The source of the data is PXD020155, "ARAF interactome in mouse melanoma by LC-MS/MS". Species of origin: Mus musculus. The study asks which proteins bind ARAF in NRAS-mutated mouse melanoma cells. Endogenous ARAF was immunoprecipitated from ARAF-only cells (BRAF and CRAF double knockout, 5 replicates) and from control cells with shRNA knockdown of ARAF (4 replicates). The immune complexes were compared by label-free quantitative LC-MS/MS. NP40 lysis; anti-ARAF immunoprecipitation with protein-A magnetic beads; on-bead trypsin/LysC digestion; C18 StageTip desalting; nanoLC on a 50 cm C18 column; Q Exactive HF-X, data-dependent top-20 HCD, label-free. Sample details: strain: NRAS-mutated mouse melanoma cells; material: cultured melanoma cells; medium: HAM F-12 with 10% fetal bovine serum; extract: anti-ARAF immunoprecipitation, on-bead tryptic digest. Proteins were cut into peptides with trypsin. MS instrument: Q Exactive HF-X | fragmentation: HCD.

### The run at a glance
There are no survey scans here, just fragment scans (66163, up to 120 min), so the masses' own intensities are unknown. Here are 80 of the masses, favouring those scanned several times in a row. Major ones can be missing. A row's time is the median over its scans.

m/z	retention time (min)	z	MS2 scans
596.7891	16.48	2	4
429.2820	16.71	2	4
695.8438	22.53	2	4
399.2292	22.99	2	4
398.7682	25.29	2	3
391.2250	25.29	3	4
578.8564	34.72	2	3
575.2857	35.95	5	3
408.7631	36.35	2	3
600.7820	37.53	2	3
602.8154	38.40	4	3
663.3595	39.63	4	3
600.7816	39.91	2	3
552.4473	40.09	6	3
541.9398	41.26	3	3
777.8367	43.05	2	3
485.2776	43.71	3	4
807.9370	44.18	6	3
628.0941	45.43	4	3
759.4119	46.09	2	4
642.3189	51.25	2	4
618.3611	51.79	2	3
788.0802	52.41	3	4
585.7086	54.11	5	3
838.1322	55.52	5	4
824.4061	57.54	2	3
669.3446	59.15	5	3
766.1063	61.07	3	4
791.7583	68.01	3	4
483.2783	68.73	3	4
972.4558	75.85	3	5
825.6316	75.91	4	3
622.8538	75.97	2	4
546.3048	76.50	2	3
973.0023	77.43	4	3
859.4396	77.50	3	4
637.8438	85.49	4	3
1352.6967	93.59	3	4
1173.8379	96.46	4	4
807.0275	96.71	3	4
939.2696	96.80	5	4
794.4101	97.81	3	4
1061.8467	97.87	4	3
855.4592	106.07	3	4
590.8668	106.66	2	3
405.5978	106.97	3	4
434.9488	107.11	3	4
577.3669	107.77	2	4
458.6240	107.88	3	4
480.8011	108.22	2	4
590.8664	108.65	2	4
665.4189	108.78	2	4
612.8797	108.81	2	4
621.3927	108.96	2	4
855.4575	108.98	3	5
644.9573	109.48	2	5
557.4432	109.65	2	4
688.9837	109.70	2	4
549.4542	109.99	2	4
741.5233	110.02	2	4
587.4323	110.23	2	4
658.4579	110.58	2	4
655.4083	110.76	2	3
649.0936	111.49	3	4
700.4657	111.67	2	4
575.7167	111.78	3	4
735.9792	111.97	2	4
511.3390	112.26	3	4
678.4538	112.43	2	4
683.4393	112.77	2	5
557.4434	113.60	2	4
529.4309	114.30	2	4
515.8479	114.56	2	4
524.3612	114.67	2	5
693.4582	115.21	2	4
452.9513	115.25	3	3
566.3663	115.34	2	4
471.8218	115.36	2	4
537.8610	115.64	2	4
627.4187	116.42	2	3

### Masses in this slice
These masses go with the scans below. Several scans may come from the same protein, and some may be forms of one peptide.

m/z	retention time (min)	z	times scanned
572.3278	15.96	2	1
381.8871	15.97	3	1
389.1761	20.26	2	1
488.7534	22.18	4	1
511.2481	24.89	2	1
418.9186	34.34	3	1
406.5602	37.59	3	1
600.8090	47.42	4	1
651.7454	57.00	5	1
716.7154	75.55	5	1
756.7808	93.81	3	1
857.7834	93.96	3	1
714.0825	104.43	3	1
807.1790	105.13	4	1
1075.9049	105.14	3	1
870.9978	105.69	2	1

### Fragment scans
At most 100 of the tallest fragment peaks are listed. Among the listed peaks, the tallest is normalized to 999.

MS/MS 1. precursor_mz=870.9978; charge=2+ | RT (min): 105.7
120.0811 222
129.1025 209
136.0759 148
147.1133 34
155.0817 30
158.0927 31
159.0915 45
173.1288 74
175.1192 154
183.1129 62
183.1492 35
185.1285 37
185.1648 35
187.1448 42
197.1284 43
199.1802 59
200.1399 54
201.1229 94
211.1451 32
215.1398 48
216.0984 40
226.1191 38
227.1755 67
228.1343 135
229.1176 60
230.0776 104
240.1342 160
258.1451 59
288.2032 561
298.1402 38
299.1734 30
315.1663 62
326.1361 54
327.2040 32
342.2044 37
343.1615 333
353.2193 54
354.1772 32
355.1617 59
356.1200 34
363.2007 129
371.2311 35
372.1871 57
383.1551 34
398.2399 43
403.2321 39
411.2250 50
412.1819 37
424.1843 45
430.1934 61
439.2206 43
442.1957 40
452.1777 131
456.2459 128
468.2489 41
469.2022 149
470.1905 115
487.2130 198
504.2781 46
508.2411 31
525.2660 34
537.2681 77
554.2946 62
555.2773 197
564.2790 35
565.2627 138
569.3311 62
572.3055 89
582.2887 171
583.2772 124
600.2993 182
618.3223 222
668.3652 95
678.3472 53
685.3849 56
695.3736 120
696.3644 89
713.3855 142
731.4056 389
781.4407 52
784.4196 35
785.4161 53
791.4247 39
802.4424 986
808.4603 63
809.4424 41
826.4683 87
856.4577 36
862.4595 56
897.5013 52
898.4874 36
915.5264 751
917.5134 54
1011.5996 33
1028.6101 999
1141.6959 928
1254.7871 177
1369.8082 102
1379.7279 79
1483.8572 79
Matched peaks: 175.1192 [y1 +R] | 288.2032 [y2 +L] | 403.2321 [y3 +D] | 504.2781 [y4 +T] | 618.3223 [y5 +N] | 731.4056 [y6 +L] | 802.4424 [y7 +A] | 915.5264 [y8 +I] | 1028.6101 [y9 +L] | 1141.6959 [y10 +I] | 1254.7871 [y11 +I] | 1369.8082 [y12 +D] | 1483.8572 [y13 +N] | 258.1451 [b3 +GSI] | 372.1871 [b4 +N] | 487.2130 [b5 +D] | 600.2993 [b6 +I] | 713.3855 [b7 +I] | 826.4683 [b8 +L] | 158.0927 [y1-17] | 785.4161 [y7-17] | 240.1342 [b3-18] | 354.1772 [b4-18] | 355.1617 [b4-17] | 469.2022 [b5-18] | 470.1905 [b5-17] | 582.2887 [b6-18] | 583.2772 [b6-17] | 695.3736 [b7-18] | 808.4603 [b8-18] | 809.4424 [b8-17] | 572.3055 [a6] | 685.3849 [a7] | 173.1288 [int(SI-28)] | 183.1129 [int(SI-18)] | 185.1285 [int(IA)] | 199.1802 [int(II-28)] | 200.1399 [int(IN-28)] | 201.1229 [int(SI)] | 216.0984 [int(NT)] | 227.1755 [int(II)] | 228.1343 [int(IN)] | 229.1176 [int(DI)] | 230.0776 [int(ND)] | 299.1734 [int(ALN)] | 315.1663 [int(SIN)] | 342.2044 [int(DII)] | 343.1615 [int(IND)] | 430.1934 [int(SIND)] | 456.2459 [int(INDI)]
Best candidate: GSINDIILIALNTDLR
P(correct): 0.99
Alternatives: nothing close
From: Tudor domain-containing protein 3 (Tdrd3, Q91W18)

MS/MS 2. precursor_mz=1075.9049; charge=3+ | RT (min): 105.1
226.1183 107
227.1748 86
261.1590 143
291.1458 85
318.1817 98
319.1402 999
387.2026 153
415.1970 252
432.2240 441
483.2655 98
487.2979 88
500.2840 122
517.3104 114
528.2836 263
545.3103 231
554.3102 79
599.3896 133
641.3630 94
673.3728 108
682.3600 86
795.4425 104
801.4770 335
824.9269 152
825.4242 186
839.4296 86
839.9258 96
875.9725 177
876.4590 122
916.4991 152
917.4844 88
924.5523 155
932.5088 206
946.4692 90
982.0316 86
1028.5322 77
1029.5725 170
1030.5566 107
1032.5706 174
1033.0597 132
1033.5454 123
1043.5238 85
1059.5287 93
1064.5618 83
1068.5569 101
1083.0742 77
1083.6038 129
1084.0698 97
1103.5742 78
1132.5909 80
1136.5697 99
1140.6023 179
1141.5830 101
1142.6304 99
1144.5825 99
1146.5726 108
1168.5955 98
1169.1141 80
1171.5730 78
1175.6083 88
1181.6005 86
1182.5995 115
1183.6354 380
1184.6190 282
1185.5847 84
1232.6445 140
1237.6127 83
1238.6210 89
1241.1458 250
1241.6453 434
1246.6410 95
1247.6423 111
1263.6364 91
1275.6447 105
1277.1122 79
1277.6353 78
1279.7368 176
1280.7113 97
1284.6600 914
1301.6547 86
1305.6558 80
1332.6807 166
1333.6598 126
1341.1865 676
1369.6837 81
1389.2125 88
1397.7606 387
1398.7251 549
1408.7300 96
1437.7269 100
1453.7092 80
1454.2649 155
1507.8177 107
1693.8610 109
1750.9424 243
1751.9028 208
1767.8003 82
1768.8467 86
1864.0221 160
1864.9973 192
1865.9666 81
Matched peaks: 487.2979 [y4] | 673.3728 [y5 +W] | 801.4770 [y6 +K] | 916.4991 [y7 +D] | 1029.5725 [y8 +I] | 1279.7368 [y10 +HL] | 1507.8177 [y12 +VE] | 1750.9424 [y15 +GGE] | 875.9725 [y15^2+] | 1864.0221 [y16 +L] | 932.5088 [y16^2+] | 982.0316 [y17^2+ +V] | 1032.5706 [y18^2+ +T] | 1083.0742 [y19^2+ +T] | 1183.6354 [y21^2+ +SN] | 1241.1458 [y22^2+ +D] | 1284.6600 [y23^2+ +S] | 1341.1865 [y24^2+ +L] | 1397.7606 [y25^2+ +L] | 1454.2649 [y26^2+ +L] | 319.1402 [b3 +NGF] | 432.2240 [b4 +L] | 545.3103 [b5 +L] | 1263.6364 [b12] | 1232.6445 [y22-17^2+] | 1275.6447 [y23-18^2+] | 1332.6807 [y24-17^2+] | 1389.2125 [y25-17^2+] | 415.1970 [b4-17] | 528.2836 [b5-17] | 641.3630 [b6-17] | 1043.5238 [b10-18] | 1144.5825 [b11-18] | 291.1458 [a3] | 517.3104 [a5] | 227.1748 [int(LL)] | 261.1590 [int(FL)] | 318.1817 [int(GFL)] | 1241.6453 [y22^2+ 13C]
Best candidate: NGFLLLSDSNTTVLGGEVEHLIDKWALQR
P(correct): 0.99
Alternatives: nothing close
From: Tudor domain-containing protein 3 (Tdrd3, Q91W18)

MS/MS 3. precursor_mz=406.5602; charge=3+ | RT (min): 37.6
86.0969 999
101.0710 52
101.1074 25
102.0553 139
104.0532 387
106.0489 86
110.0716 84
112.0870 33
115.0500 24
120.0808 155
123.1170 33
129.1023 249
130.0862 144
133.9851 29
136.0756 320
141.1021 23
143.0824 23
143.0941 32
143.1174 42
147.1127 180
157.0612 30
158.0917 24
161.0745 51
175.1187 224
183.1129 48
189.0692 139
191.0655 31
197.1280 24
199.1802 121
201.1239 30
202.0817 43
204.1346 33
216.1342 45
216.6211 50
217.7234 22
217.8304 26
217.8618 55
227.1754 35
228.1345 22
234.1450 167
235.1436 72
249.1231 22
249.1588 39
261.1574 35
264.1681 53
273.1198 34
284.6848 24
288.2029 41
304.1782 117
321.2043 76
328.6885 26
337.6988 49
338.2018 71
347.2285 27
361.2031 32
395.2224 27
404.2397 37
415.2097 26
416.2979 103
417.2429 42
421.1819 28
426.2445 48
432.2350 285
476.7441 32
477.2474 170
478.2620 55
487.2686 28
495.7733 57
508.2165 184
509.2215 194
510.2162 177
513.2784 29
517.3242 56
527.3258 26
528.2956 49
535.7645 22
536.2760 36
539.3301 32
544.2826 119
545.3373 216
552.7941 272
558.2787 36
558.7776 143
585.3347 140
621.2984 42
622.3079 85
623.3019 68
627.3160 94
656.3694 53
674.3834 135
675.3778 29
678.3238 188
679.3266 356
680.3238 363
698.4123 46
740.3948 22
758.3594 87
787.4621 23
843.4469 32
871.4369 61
Matched peaks: 147.1127 [y1 +K] | 234.1450 [y2 +S] | 347.2285 [y3 +L] | 478.2620 [y4 +M] | 495.7733 [y8^2+] | 552.7941 [y9^2+ +N] | 228.1345 [b2 +IN] | 740.3948 [b6] | 871.4369 [b7 +M] | 536.2760 [b9^2+ +LS] | 129.1023 [y1-18] | 130.0862 [y1-17] | 216.1342 [y2-18] | 544.2826 [y9-17^2+] | 843.4469 [a7] | 513.2784 [int(QRLD)] | 86.0969 [imm L/I] | 101.0710 [imm Q] | 101.1074 [imm K] | 104.0532 [imm M] | 112.0870 [imm R-17]
Best candidate: INQRLDMLSK
P(correct): 0.98
Alternatives: nothing close
From: A-kinase anchor protein 8 (Akap8, Q9DBR0)
Further peaks fit a co-eluting peptide: RFQLEELRK [z=3] - 304.1782 [b2] | 416.2979 [y3] | 432.2350 [b3] | 545.3373 [y4] | 674.3834 [y5] | 787.4621 [y6]

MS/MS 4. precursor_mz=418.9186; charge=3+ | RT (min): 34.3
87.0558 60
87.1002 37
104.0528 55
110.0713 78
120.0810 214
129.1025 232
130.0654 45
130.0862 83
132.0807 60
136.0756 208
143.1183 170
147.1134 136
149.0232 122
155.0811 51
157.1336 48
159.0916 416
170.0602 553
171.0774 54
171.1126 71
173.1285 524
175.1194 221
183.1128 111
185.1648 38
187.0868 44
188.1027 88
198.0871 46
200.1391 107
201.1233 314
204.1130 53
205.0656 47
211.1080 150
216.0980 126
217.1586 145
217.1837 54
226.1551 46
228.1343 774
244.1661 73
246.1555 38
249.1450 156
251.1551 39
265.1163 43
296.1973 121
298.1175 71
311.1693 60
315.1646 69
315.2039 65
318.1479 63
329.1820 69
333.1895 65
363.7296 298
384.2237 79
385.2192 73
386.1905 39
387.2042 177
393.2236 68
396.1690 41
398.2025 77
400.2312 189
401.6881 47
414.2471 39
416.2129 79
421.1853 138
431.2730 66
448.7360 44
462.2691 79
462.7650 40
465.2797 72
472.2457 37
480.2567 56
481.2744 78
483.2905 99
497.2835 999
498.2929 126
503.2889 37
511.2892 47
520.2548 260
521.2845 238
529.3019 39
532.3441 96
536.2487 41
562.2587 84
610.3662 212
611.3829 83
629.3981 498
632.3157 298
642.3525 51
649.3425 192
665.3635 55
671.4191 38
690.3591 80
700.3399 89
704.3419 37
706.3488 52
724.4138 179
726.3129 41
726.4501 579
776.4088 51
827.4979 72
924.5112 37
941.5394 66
Matched peaks: 147.1134 [y1 +K] | 532.3441 [y5] | 629.3981 [y6 +P] | 315.2039 [y6^2+] | 726.4501 [y7 +P] | 363.7296 [y7^2+] | 827.4979 [y8 +T] | 414.2471 [y8^2+] | 941.5394 [y9 +N] | 201.1233 [b2 +IS] | 529.3019 [b5 +LNT] | 129.1025 [y1-18] | 130.0862 [y1-17] | 611.3829 [y6-18] | 924.5112 [y9-17] | 462.2691 [y9-18^2+] | 462.7650 [y9-17^2+] | 183.1128 [b2-18] | 296.1973 [b3-18] | 511.2892 [b5-18] | 173.1285 [a2] | 311.1693 [int(LNT-18)] | 315.1646 [int(SLN)] | 329.1820 [int(LNT)] | 384.2237 [int(PGTK)] | 416.2129 [int(SLNT)] | 481.2744 [int(PPGTK)] | 483.2905 [int(PGTKV)] | 87.0558 [imm N]
Best candidate: ISLNTPPGTKVK
P(correct): 0.99
Alternatives: nothing close
From: Tudor domain-containing protein 3 (Tdrd3, Q91W18)
Further peaks fit a co-eluting peptide: M[Oxidation]GLVMDR [z=2] - 175.1194 [y1] | 205.0656 [b2] | 318.1479 [b3] | 421.1853 [y3] | 520.2548 [y4] | 690.3591 [y6]

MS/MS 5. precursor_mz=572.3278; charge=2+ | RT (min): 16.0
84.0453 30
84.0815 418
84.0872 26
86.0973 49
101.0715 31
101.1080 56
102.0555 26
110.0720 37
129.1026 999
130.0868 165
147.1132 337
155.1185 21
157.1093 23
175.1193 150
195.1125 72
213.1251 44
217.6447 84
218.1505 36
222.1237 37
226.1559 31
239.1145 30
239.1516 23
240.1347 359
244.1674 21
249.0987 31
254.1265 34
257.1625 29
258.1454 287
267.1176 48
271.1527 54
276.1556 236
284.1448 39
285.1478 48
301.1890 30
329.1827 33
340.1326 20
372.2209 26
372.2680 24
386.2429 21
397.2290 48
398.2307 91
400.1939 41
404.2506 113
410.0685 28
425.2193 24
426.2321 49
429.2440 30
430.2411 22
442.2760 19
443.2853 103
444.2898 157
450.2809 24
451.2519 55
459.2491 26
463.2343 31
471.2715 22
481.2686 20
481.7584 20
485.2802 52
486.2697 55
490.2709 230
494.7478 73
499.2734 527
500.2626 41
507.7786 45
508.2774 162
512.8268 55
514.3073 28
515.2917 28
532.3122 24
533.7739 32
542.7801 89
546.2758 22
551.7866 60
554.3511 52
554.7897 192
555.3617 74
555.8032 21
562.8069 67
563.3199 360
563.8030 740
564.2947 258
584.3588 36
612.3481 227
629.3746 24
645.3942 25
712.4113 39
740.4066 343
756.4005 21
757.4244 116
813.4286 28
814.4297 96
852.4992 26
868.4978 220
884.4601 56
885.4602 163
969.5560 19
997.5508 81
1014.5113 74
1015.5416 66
Matched peaks: 147.1132 [y1 +K] | 276.1556 [y2 +E] | 404.2506 [y3 +K] | 532.3122 [y4 +Q] | 645.3942 [y5 +L] | 271.1527 [b2 +NR] | 400.1939 [b3 +E] | 612.3481 [b5 +VL] | 740.4066 [b6 +Q] | 868.4978 [b7 +K] | 997.5508 [b8 +E] | 499.2734 [b8^2+] | 129.1026 [y1-18] | 130.0868 [y1-17] | 258.1454 [y2-18] | 386.2429 [y3-18] | 254.1265 [b2-17] | 490.2709 [b8-18^2+] | 712.4113 [a6] | 969.5560 [a8] | 563.3199 [precursor-18^2+] | 84.0453 [imm E-18] | 84.0815 [imm K-17] | 86.0973 [imm L/I] | 101.0715 [imm Q] | 101.1080 [imm K] | 102.0555 [imm E]
Best candidate: NREVLQKEK
P(correct): 0.99
Alternatives: nothing close
From: Tudor domain-containing protein 3 (Tdrd3, Q91W18)
Further peaks fit a co-eluting peptide: KEAGGGGVGGPGAK [z=2] - 218.1505 [y2] | 329.1827 [b3] | 429.2440 [y5] | 486.2697 [y6] | 756.4005 [y10] | 813.4286 [y11] | 884.4601 [y12]

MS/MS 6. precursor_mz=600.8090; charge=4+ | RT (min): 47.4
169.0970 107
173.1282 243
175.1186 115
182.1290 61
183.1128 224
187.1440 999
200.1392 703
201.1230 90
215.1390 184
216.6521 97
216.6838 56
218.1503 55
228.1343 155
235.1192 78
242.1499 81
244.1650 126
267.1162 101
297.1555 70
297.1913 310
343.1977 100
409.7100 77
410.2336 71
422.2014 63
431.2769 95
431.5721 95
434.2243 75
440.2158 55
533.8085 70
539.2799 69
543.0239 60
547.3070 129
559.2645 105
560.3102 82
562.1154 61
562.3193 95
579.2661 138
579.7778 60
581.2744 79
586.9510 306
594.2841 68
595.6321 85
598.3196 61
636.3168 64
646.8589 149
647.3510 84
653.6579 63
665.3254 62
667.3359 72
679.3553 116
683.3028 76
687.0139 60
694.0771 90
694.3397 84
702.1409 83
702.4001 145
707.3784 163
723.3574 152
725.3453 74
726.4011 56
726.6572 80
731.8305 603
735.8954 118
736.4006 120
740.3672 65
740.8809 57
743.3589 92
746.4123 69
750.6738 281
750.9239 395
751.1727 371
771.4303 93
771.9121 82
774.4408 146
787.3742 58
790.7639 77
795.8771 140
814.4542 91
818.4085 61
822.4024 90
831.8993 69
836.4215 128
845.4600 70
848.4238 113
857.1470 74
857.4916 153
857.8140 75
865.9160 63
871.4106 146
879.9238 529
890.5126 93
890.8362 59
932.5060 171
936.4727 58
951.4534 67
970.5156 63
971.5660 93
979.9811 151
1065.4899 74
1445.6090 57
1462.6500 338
Matched peaks: 175.1186 [y1 +R] | 431.2769 [y3 +KQ] | 560.3102 [y4 +E] | 707.3784 [y5 +F] | 836.4215 [y6 +E] | 951.4534 [y7 +D] | 1065.4899 [y8 +N] | 683.3028 [y11^2+ +AND] | 1462.6500 [y12 +P] | 731.8305 [y12^2+] | 795.8771 [y13^2+ +K] | 879.9238 [y15^2+ +PA] | 586.9510 [y15^3+] | 936.4727 [y16^2+ +L] | 979.9811 [y17^2+ +S] | 653.6579 [y17^3+] | 215.1390 [b2 +TL] | 343.1977 [b3 +Q] | 818.4085 [y6-18] | 409.7100 [y6-18^2+] | 787.3742 [y13-17^2+] | 871.4106 [y15-17^2+] | 187.1440 [a2] | 297.1913 [int(PAK)]
Best candidate: TLQVSLPAKPANDNDEFEKQR
P(correct): 0.99
Alternatives: nothing close
From: Tudor domain-containing protein 3 (Tdrd3, Q91W18)

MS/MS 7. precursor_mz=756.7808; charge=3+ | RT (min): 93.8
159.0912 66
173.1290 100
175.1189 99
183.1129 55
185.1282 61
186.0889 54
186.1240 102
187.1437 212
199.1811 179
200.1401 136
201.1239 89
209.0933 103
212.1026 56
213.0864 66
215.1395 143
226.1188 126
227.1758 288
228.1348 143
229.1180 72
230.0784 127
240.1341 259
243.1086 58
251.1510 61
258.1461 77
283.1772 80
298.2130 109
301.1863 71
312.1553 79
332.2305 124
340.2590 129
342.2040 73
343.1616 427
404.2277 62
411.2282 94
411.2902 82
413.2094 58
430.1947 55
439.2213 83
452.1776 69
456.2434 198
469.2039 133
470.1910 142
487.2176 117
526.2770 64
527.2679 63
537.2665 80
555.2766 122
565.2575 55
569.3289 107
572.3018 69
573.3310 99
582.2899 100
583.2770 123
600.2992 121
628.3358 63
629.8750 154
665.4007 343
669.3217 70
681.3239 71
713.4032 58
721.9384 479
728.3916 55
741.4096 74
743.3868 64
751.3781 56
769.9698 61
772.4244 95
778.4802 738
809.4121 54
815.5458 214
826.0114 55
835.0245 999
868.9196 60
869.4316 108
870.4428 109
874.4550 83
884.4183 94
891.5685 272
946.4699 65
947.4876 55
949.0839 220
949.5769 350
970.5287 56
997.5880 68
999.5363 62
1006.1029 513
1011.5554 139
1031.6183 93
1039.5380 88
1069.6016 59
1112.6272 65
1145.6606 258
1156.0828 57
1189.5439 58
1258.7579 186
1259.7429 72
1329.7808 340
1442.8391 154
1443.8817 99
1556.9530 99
Compared with scan 1, the neutral mass is about 527.34 Da heavier. Recurring here: that scan's b3, b5 and b6. Shifted by that mass: scan 1's y2 to 815.5458 (y7 here), y4 to 1031.6183 (y9 here), y5 to 1145.6606 (y10 here), y6 to 1258.7579 (y11 here), y7 to 1329.7808 (y12 here).
Matched peaks: 332.2305 [y3 +GKK] | 815.5458 [y7] | 1031.6183 [y9 +TD] | 1145.6606 [y10 +N] | 573.3310 [y10^2+] | 1258.7579 [y11 +L] | 629.8750 [y11^2+] | 1329.7808 [y12 +A] | 665.4007 [y12^2+] | 721.9384 [y13^2+ +I] | 778.4802 [y14^2+ +L] | 835.0245 [y15^2+ +I] | 891.5685 [y16^2+ +I] | 949.0839 [y17^2+ +D] | 1006.1029 [y18^2+ +N] | 258.1461 [b3 +GSI] | 487.2176 [b5 +ND] | 600.2992 [b6 +I] | 769.9698 [y14-17^2+] | 826.0114 [y15-18^2+] | 997.5880 [y18-17^2+] | 240.1341 [b3-18] | 469.2039 [b5-18] | 470.1910 [b5-17] | 582.2899 [b6-18] | 583.2770 [b6-17] | 572.3018 [a6] | 173.1290 [int(SI-28)] | 183.1129 [int(SI-18)] | 185.1282 [int(IA)] | 186.1240 [int(GK)] | 187.1437 [int(TI-28)] | 199.1811 [int(II-28)] | 200.1401 [int(IN-28)] | 201.1239 [int(SI)] | 215.1395 [int(TI)] | 227.1758 [int(II)] | 228.1348 [int(IN)] | 229.1180 [int(DI)] | 230.0784 [int(ND)] | 298.2130 [int(LIA)] | 340.2590 [int(IIL)] | 342.2040 [int(DII)] | 343.1616 [int(IND)] | 430.1947 [int(SIND)] | 456.2434 [int(INDI)]
Best candidate: GSINDIILIALNTDLRTIGKK
P(correct): 0.99
Alternatives: nothing close
From: Tudor domain-containing protein 3 (Tdrd3, Q91W18)

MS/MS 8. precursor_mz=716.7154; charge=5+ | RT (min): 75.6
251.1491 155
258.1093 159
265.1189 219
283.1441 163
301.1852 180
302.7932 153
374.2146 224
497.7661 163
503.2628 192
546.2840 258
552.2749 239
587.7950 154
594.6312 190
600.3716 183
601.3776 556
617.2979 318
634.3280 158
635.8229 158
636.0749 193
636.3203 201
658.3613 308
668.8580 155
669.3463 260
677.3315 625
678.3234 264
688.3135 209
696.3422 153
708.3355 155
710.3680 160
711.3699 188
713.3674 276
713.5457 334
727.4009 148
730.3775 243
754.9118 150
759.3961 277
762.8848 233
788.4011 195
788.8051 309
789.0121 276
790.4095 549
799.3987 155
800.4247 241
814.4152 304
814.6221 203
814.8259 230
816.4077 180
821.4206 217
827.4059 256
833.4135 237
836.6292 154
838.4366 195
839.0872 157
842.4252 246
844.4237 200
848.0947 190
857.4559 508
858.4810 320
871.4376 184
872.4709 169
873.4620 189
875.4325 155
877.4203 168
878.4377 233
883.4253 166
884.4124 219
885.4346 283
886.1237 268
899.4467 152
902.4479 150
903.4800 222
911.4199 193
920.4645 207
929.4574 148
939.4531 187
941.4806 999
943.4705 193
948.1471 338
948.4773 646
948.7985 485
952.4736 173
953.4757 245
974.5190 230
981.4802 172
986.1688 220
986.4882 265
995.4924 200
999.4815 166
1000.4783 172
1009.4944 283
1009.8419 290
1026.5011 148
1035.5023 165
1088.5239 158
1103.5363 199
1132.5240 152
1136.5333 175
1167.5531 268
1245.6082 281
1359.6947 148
Matched peaks: nothing assigned
Best candidate: unidentified

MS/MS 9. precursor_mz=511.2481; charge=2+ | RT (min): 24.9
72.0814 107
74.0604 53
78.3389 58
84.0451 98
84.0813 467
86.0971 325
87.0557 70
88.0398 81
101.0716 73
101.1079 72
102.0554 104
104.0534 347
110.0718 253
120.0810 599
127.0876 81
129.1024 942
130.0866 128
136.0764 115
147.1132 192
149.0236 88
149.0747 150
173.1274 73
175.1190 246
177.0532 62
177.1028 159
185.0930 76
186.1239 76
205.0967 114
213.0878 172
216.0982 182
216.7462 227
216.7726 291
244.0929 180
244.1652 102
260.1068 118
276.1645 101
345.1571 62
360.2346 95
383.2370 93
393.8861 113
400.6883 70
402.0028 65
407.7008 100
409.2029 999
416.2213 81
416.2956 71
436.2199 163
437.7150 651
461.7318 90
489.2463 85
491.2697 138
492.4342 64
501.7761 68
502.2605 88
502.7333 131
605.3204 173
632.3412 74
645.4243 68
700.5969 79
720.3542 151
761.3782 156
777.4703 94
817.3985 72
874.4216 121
Matched peaks: 147.1132 [y1 +K] | 360.2346 [y3 +GR] | 491.2697 [y4 +M] | 605.3204 [y5 +N] | 720.3542 [y6 +D] | 817.3985 [y7 +P] | 409.2029 [y7^2+] | 874.4216 [y8 +G] | 437.7150 [y8^2+] | 205.0967 [b2 +FG] | 129.1024 [y1-18] | 130.0866 [y1-17] | 400.6883 [y7-17^2+] | 177.1028 [a2] | 502.7333 [precursor-17^2+] | 84.0813 [imm K-17] | 87.0557 [imm N] | 88.0398 [imm D] | 101.1079 [imm K] | 104.0534 [imm M] | 120.0810 [imm F]
Best candidate: FGPDNMGRK
P(correct): 0.99
Alternatives: nothing close
From: A-kinase anchor protein 8 (Akap8, Q9DBR0)

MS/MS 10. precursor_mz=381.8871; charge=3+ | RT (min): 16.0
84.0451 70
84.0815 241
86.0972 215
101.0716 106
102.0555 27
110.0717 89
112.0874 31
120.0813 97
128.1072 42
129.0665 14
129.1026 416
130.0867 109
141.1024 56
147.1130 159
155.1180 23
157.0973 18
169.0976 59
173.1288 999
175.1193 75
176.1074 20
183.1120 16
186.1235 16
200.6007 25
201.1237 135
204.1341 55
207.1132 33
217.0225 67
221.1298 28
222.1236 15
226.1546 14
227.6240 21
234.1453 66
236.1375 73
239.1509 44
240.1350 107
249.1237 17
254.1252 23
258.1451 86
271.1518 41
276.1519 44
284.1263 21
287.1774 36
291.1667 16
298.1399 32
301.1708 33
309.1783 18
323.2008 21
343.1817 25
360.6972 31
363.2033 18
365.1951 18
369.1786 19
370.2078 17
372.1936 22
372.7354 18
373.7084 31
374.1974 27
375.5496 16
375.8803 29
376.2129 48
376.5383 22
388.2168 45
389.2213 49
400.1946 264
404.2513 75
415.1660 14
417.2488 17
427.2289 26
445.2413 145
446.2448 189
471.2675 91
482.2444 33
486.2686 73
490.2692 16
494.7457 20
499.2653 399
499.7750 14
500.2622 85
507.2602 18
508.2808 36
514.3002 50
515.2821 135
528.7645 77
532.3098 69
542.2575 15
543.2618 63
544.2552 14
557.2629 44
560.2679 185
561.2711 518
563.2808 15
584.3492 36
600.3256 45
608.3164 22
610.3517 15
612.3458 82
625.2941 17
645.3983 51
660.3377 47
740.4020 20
Same neutral mass as scan 5, at another charge and at about the same time. Recurring here: that scan's b2, b3, b5, b6, y1, y3, y4 and y5.
Matched peaks: 147.1130 [y1 +K] | 404.2513 [y3 +KE] | 532.3098 [y4 +Q] | 645.3983 [y5 +L] | 323.2008 [y5^2+] | 372.7354 [y6^2+ +V] | 271.1518 [b2 +NR] | 400.1946 [b3 +E] | 200.6007 [b3^2+] | 499.2653 [b4 +V] | 612.3458 [b5 +L] | 740.4020 [b6 +Q] | 129.1026 [y1-18] | 130.0867 [y1-17] | 258.1451 [y2-18] | 514.3002 [y4-18] | 515.2821 [y4-17] | 254.1252 [b2-17] | 490.2692 [b8-18^2+] | 471.2675 [a4] | 584.3492 [a5] | 375.8803 [precursor-18^3+] | 376.2129 [precursor-17^3+] | 84.0451 [imm E-18] | 84.0815 [imm K-17] | 86.0972 [imm L/I] | 101.0716 [imm Q] | 102.0555 [imm E] | 112.0874 [imm R-17]
Best candidate: NREVLQKEK
P(correct): 0.99
Alternatives: nothing close
From: Tudor domain-containing protein 3 (Tdrd3, Q91W18)
Further peaks fit a co-eluting peptide: TVDGPSGK [z=2] - 201.1237 [b2] | 204.1341 [y2] | 291.1667 [y3] | 388.2168 [y4] | 445.2413 [y5] | 560.2679 [y6]

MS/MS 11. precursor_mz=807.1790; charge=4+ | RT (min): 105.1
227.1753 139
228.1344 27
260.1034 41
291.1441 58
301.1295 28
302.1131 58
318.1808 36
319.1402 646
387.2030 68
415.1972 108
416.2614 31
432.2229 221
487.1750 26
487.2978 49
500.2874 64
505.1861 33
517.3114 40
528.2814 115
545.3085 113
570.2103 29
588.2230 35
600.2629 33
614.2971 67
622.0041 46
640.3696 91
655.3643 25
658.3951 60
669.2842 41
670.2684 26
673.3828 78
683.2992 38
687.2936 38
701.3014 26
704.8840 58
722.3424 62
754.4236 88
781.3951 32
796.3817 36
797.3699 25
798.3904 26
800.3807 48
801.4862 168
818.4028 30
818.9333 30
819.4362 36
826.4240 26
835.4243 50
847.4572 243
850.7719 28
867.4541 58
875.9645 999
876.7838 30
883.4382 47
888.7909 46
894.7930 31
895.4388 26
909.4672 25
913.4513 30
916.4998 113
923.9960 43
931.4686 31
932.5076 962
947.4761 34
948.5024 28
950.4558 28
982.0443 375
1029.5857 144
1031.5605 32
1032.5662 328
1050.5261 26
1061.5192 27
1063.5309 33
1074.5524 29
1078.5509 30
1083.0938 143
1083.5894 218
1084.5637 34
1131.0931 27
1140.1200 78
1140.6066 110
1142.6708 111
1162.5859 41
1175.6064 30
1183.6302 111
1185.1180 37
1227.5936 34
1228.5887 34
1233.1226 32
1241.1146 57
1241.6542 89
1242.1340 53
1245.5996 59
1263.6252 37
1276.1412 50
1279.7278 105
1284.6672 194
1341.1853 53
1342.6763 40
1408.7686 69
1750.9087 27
Same neutral mass as scan 2, at another charge and at about the same time. Recurring here: scan 2's y15^2+, y16^2+, y17^2+, y18^2+, y19^2+, y21^2+, y23^2+ and y24^2+.
Matched peaks: 416.2614 [y3 +LQR] | 487.2978 [y4 +A] | 673.3828 [y5 +W] | 801.4862 [y6 +K] | 916.4998 [y7 +D] | 1029.5857 [y8 +I] | 1142.6708 [y9 +L] | 1279.7278 [y10 +H] | 640.3696 [y10^2+] | 1408.7686 [y11 +E] | 704.8840 [y11^2+] | 754.4236 [y12^2+ +V] | 818.9333 [y13^2+ +E] | 847.4572 [y14^2+ +G] | 1750.9087 [y15 +G] | 875.9645 [y15^2+] | 932.5076 [y16^2+ +L] | 622.0041 [y16^3+] | 982.0443 [y17^2+ +V] | 1032.5662 [y18^2+ +T] | 1083.0938 [y19^2+ +T] | 1140.1200 [y20^2+ +N] | 1183.6302 [y21^2+ +S] | 1284.6672 [y23^2+ +SD] | 1341.1853 [y24^2+ +L] | 319.1402 [b3 +NGF] | 432.2229 [b4 +L] | 545.3085 [b5 +L] | 658.3951 [b6 +L] | 947.4761 [b9 +SDS] | 1061.5192 [b10 +N] | 1162.5859 [b11 +T] | 1263.6252 [b12 +T] | 867.4541 [y15-17^2+] | 923.9960 [y16-17^2+] | 1131.0931 [y20-18^2+] | 1276.1412 [y23-17^2+] | 301.1295 [b3-18] | 302.1131 [b3-17] | 415.1972 [b4-17] | 528.2814 [b5-17] | 1245.5996 [b12-18] | 291.1441 [a3] | 517.3114 [a5] | 227.1753 [int(LL)] | 228.1344 [int(LGG)] | 318.1808 [int(GFL)] | 819.4362 [y13^2+ 13C] | 1083.5894 [y19^2+ 13C]
Best candidate: NGFLLLSDSNTTVLGGEVEHLIDKWALQR
P(correct): 0.99
Alternatives: nothing close
From: Tudor domain-containing protein 3 (Tdrd3, Q91W18)

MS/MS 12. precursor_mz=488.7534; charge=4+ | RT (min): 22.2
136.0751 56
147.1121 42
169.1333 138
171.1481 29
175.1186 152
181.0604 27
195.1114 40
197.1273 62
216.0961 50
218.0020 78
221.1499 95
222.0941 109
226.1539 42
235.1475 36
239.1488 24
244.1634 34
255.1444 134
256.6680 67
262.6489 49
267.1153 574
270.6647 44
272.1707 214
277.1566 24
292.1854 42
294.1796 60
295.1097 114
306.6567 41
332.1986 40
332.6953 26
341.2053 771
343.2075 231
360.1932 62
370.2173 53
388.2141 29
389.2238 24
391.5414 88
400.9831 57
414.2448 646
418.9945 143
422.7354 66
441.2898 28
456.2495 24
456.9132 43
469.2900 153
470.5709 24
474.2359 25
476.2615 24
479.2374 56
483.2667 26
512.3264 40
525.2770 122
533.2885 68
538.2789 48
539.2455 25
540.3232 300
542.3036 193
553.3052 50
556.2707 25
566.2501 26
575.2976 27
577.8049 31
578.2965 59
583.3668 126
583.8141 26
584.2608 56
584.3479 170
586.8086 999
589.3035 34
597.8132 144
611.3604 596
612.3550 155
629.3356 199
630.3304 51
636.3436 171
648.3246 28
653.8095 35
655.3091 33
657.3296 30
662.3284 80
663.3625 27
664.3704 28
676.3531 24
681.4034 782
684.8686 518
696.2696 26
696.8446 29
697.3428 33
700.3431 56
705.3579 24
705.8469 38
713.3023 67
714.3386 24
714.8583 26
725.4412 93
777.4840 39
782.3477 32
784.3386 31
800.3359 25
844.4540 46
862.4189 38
Matched peaks: 175.1186 [y1 +R] | 272.1707 [y2 +P] | 343.2075 [y3 +A] | 414.2448 [y4 +A] | 542.3036 [y5 +Q] | 629.3356 [y6 +S] | 370.2173 [b3 +VRN] | 469.2900 [b4 +V] | 235.1475 [b4^2+] | 540.3232 [b5 +A] | 270.6647 [b5^2+] | 611.3604 [b6 +A] | 533.2885 [b10^2+] | 597.8132 [b11^2+ +E] | 662.3284 [b12^2+ +E] | 705.8469 [b13^2+ +S] | 255.1444 [y2-17] | 525.2770 [y5-17] | 306.6567 [y6-17^2+] | 239.1488 [b2-17] | 589.3035 [b11-17^2+] | 696.8446 [b13-18^2+] | 697.3428 [b13-17^2+] | 441.2898 [a4] | 512.3264 [a5] | 583.3668 [a6]
Best candidate: VRNVAAPKDNEESQAAPR
P(correct): 0.99
Alternatives: nothing close
From: Tudor domain-containing protein 3 (Tdrd3, Q91W18)

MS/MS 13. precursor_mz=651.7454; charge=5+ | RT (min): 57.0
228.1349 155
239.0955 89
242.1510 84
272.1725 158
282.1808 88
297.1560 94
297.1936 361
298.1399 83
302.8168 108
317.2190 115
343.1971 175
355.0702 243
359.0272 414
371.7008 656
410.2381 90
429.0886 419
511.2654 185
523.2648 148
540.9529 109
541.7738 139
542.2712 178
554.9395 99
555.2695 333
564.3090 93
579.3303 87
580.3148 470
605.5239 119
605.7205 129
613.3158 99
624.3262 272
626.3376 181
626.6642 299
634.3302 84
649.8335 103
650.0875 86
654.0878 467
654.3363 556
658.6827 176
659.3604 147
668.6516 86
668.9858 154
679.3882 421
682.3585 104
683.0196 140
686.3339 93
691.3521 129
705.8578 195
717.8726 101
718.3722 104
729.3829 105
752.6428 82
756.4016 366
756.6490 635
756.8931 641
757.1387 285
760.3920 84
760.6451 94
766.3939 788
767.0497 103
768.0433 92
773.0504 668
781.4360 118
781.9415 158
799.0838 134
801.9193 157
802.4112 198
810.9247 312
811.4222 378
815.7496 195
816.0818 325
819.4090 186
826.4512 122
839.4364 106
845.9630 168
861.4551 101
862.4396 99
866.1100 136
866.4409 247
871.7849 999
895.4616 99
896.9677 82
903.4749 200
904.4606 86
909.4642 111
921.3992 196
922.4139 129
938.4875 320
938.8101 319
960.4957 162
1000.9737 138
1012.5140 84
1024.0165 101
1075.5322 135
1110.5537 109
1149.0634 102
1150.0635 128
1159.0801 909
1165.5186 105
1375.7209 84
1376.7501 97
Relative to scan 6, this peptide measures about 854.48 Da heavier. Shared peaks include scan 6's b3. Shifted by that mass, divided by the ion's charge: scan 6's y11^2+ to 1110.5537 (y20^2+ here), y12^2+ to 1159.0801 (y21^2+ here), y15^3+ to 871.7849 (y24^3+ here), y17^3+ to 938.4875 (y26^3+ here).
Matched peaks: 317.2190 [y3 +VAK] | 579.3303 [y11^2+] | 781.4360 [y14^2+ +FEK] | 845.9630 [y15^2+ +E] | 564.3090 [y15^3+] | 903.4749 [y16^2+ +D] | 960.4957 [y17^2+ +N] | 1110.5537 [y20^2+ +AND] | 1159.0801 [y21^2+ +P] | 773.0504 [y21^3+] | 815.7496 [y22^3+ +K] | 839.4364 [y23^3+ +A] | 871.7849 [y24^3+ +P] | 909.4642 [y25^3+ +L] | 938.4875 [y26^3+ +S] | 343.1971 [b3 +TLQ] | 1150.0635 [y21-18^2+] | 659.3604 [b13-18^2+] | 282.1808 [int(LPA)] | 297.1936 [int(PAK)] | 781.9415 [y14^2+ 13C] | 816.0818 [y22^3+ 13C]
Best candidate: TLQVSLPAKPANDNDEFEKQRTAAIAEVAK
P(correct): 0.90
Alternatives: nothing close
From: Tudor domain-containing protein 3 (Tdrd3, Q91W18)

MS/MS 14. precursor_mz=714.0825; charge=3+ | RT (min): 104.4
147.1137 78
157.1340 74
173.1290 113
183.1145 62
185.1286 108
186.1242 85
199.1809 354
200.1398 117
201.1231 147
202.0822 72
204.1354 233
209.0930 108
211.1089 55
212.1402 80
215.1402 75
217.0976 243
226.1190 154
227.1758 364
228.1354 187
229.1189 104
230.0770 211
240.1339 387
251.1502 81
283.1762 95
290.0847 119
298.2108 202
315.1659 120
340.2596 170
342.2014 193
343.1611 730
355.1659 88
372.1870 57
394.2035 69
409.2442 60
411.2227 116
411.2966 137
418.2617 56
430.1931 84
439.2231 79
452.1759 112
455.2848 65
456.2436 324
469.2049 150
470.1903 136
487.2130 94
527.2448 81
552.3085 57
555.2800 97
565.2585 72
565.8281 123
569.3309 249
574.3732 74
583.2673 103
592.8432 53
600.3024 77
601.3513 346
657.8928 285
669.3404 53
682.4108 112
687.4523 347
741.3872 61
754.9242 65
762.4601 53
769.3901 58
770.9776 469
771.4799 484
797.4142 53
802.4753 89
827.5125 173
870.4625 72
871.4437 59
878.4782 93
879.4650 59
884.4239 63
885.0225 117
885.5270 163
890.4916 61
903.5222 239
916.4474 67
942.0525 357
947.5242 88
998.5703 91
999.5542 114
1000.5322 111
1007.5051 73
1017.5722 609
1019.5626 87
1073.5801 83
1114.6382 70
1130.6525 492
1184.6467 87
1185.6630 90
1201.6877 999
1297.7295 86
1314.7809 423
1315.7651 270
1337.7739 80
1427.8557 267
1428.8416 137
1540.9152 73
Relative to scan 7, this peptide measures about 128.09 Da lighter. Recurring here: scan 7's b5 and b6. Shifted by that mass: scan 7's y3 to 204.1354 (y2 here), y7 to 687.4523 (y6 here), y9 to 903.5222 (y8 here), y10 to 1017.5722 (y9 here), y11 to 1130.6525 (y10 here).
Matched peaks: 147.1137 [y1 +K] | 204.1354 [y2 +G] | 418.2617 [y4 +TI] | 574.3732 [y5 +R] | 687.4523 [y6 +L] | 802.4753 [y7 +D] | 903.5222 [y8 +T] | 1017.5722 [y9 +N] | 1130.6525 [y10 +L] | 565.8281 [y10^2+] | 1201.6877 [y11 +A] | 601.3513 [y11^2+] | 1314.7809 [y12 +I] | 657.8928 [y12^2+] | 1427.8557 [y13 +L] | 1540.9152 [y14 +I] | 770.9776 [y14^2+] | 827.5125 [y15^2+ +I] | 885.0225 [y16^2+ +D] | 942.0525 [y17^2+ +N] | 372.1870 [b4] | 487.2130 [b5 +D] | 600.3024 [b6 +I] | 186.1242 [y2-18] | 201.1231 [y4-17^2+] | 885.5270 [y8-18] | 999.5542 [y9-18] | 1000.5322 [y9-17] | 1184.6467 [y11-17] | 592.8432 [y11-17^2+] | 1297.7295 [y12-17] | 762.4601 [y14-17^2+] | 240.1339 [b3-18] | 355.1659 [b4-17] | 469.2049 [b5-18] | 470.1903 [b5-17] | 583.2673 [b6-17] | 157.1340 [int(IA-28)] | 185.1286 [int(IA)] | 199.1809 [int(II-28)] | 200.1398 [int(IN-28)] | 202.0822 [int(ND-28)] | 215.1402 [int(TI)] | 227.1758 [int(II)] | 228.1354 [int(IN)] | 229.1189 [int(DI)] | 230.0770 [int(ND)] | 298.2108 [int(LIA)] | 315.1659 [int(SIN)] | 340.2596 [int(IIL)] | 342.2014 [int(DII)] | 343.1611 [int(IND)] | 411.2966 [int(ILIA)] | 430.1931 [int(SIND)] | 455.2848 [int(DIIL)] | 456.2436 [int(INDI)] | 771.4799 [y14^2+ 13C]
Best candidate: GSINDIILIALNTDLRTIGK
P(correct): 0.99
Alternatives: nothing close
From: Tudor domain-containing protein 3 (Tdrd3, Q91W18)

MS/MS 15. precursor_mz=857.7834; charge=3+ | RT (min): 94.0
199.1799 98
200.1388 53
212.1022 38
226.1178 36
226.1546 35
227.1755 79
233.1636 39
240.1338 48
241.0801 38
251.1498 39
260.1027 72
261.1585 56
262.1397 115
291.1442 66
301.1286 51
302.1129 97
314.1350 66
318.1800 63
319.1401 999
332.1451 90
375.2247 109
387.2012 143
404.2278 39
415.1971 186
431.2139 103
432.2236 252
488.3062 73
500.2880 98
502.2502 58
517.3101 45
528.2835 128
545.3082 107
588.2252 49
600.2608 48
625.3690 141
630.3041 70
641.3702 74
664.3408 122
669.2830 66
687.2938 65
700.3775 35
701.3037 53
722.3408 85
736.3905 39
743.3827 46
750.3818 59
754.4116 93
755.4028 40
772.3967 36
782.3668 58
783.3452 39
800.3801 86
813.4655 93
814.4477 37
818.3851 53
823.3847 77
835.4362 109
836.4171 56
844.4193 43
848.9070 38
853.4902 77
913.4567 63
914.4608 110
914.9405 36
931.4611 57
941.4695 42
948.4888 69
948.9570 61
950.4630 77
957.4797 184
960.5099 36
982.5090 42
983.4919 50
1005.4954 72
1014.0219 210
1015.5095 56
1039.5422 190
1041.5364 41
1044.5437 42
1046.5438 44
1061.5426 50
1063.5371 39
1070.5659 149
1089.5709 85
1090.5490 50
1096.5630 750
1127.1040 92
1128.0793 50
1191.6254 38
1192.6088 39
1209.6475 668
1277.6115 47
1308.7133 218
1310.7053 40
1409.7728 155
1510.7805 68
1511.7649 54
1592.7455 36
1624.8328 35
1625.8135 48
Relative to scan 11, this peptide measures about 654.36 Da lighter. Recurring here: that scan's b3, b4, b5 and b10. Moved by the same mass: scan 11's y7 to 262.1397 (y2 here), y8 to 375.2247 (y3 here), y9 to 488.3062 (y4 here), y10 to 625.3690 (y5 here), y11 to 754.4116 (y6 here).
Matched peaks: 262.1397 [y2 +DK] | 375.2247 [y3 +I] | 488.3062 [y4 +L] | 625.3690 [y5 +H] | 754.4116 [y6 +E] | 853.4902 [y7 +V] | 982.5090 [y8 +E] | 1039.5422 [y9 +G] | 1096.5630 [y10 +G] | 1209.6475 [y11 +L] | 1308.7133 [y12 +V] | 1409.7728 [y13 +T] | 1624.8328 [y15 +NT] | 957.4797 [y18^2+ +SDS] | 1014.0219 [y19^2+ +L] | 1070.5659 [y20^2+ +L] | 1127.1040 [y21^2+ +L] | 319.1401 [b3 +NGF] | 432.2236 [b4 +L] | 545.3082 [b5 +L] | 1061.5426 [b10] | 736.3905 [y6-18] | 1191.6254 [y11-18] | 1192.6088 [y11-17] | 948.9570 [y18-17^2+] | 1005.4954 [y19-17^2+] | 301.1286 [b3-18] | 302.1129 [b3-17] | 415.1971 [b4-17] | 528.2835 [b5-17] | 641.3702 [b6-17] | 1090.5490 [b21-17^2+] | 291.1442 [a3] | 404.2278 [a4] | 517.3101 [a5] | 199.1799 [int(LL-28)] | 227.1755 [int(LL)] | 233.1636 [int(FL-28)] | 251.1498 [int(HL)] | 261.1585 [int(FL)] | 318.1800 [int(GFL)]
Best candidate: NGFLLLSDSNTTVLGGEVEHLIDK
P(correct): 0.99
Alternatives: nothing close
From: Tudor domain-containing protein 3 (Tdrd3, Q91W18)

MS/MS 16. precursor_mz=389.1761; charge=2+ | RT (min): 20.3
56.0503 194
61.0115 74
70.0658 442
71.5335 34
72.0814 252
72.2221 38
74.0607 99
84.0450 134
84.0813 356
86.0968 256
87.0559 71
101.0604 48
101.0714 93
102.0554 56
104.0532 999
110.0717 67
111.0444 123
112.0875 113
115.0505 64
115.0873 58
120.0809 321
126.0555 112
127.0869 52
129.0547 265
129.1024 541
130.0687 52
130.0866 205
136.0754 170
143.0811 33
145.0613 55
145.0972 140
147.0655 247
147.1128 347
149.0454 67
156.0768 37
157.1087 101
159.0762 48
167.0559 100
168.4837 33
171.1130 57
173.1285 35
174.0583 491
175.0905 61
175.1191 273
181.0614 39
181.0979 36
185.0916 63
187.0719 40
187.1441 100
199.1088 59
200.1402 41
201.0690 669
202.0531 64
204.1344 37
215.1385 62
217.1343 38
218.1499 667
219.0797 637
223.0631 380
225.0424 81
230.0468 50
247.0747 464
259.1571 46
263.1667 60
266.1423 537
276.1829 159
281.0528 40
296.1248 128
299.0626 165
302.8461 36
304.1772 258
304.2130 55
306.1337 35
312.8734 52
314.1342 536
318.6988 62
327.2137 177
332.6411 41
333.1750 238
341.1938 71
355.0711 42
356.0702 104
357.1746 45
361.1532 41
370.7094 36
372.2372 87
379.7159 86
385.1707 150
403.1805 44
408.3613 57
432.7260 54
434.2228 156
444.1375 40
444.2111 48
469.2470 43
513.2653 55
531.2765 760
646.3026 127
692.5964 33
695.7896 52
Matched peaks: 147.1128 [y1 +K] | 218.1499 [y2 +A] | 333.1750 [y3 +D] | 434.2228 [y4 +T] | 531.2765 [y5 +P] | 266.1423 [y5^2+] | 646.3026 [y6 +D] | 247.0747 [b2 +MD] | 129.1024 [y1-18] | 130.0866 [y1-17] | 200.1402 [y2-18] | 513.2653 [y5-18] | 219.0797 [a2] | 296.1248 [int(DPT-18)] | 314.1342 [int(DPT)] | 385.1707 [int(PTDA)] | 70.0658 [imm P] | 74.0607 [imm T] | 84.0813 [imm K-17] | 104.0532 [imm M]
Best candidate: MDPTDAK
P(correct): 0.99
Alternatives: nothing close
From: Hsp90 co-chaperone Cdc37 (Cdc37, Q61081)

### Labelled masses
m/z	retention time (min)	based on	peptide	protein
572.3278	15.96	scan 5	NREVLQKEK	Tdrd3
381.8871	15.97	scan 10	NREVLQKEK	Tdrd3
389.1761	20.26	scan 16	MDPTDAK	Cdc37
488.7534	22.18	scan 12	VRNVAAPKDNEESQAAPR	Tdrd3
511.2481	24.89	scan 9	FGPDNMGRK	Akap8
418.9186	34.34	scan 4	ISLNTPPGTKVK	Tdrd3
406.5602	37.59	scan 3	INQRLDMLSK	Akap8
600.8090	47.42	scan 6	TLQVSLPAKPANDNDEFEKQR	Tdrd3
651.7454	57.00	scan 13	TLQVSLPAKPANDNDEFEKQRTAAIAEVAK	Tdrd3
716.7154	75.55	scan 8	no label	-
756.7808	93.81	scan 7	GSINDIILIALNTDLRTIGKK	Tdrd3
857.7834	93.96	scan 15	NGFLLLSDSNTTVLGGEVEHLIDK	Tdrd3
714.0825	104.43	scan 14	GSINDIILIALNTDLRTIGK	Tdrd3
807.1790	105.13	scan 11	NGFLLLSDSNTTVLGGEVEHLIDKWALQR	Tdrd3
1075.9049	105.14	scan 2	NGFLLLSDSNTTVLGGEVEHLIDKWALQR	Tdrd3
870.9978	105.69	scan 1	GSINDIILIALNTDLR	Tdrd3

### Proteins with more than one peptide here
- Scans 1, 2, 4, 5, 6, 7, 10, 11, 12, 13, 14 and 15: 10 peptides of Tudor domain-containing protein 3 (Tdrd3, Q91W18). These scans cover residues 31-51, 76-93, 117-128, 137-165, 207-236 and 263-271 of its 743 residues.
- Scans 3 and 9: 2 peptides of A-kinase anchor protein 8 (Akap8, Q9DBR0). These scans cover residues 96-105 and 293-301 of its 687 residues.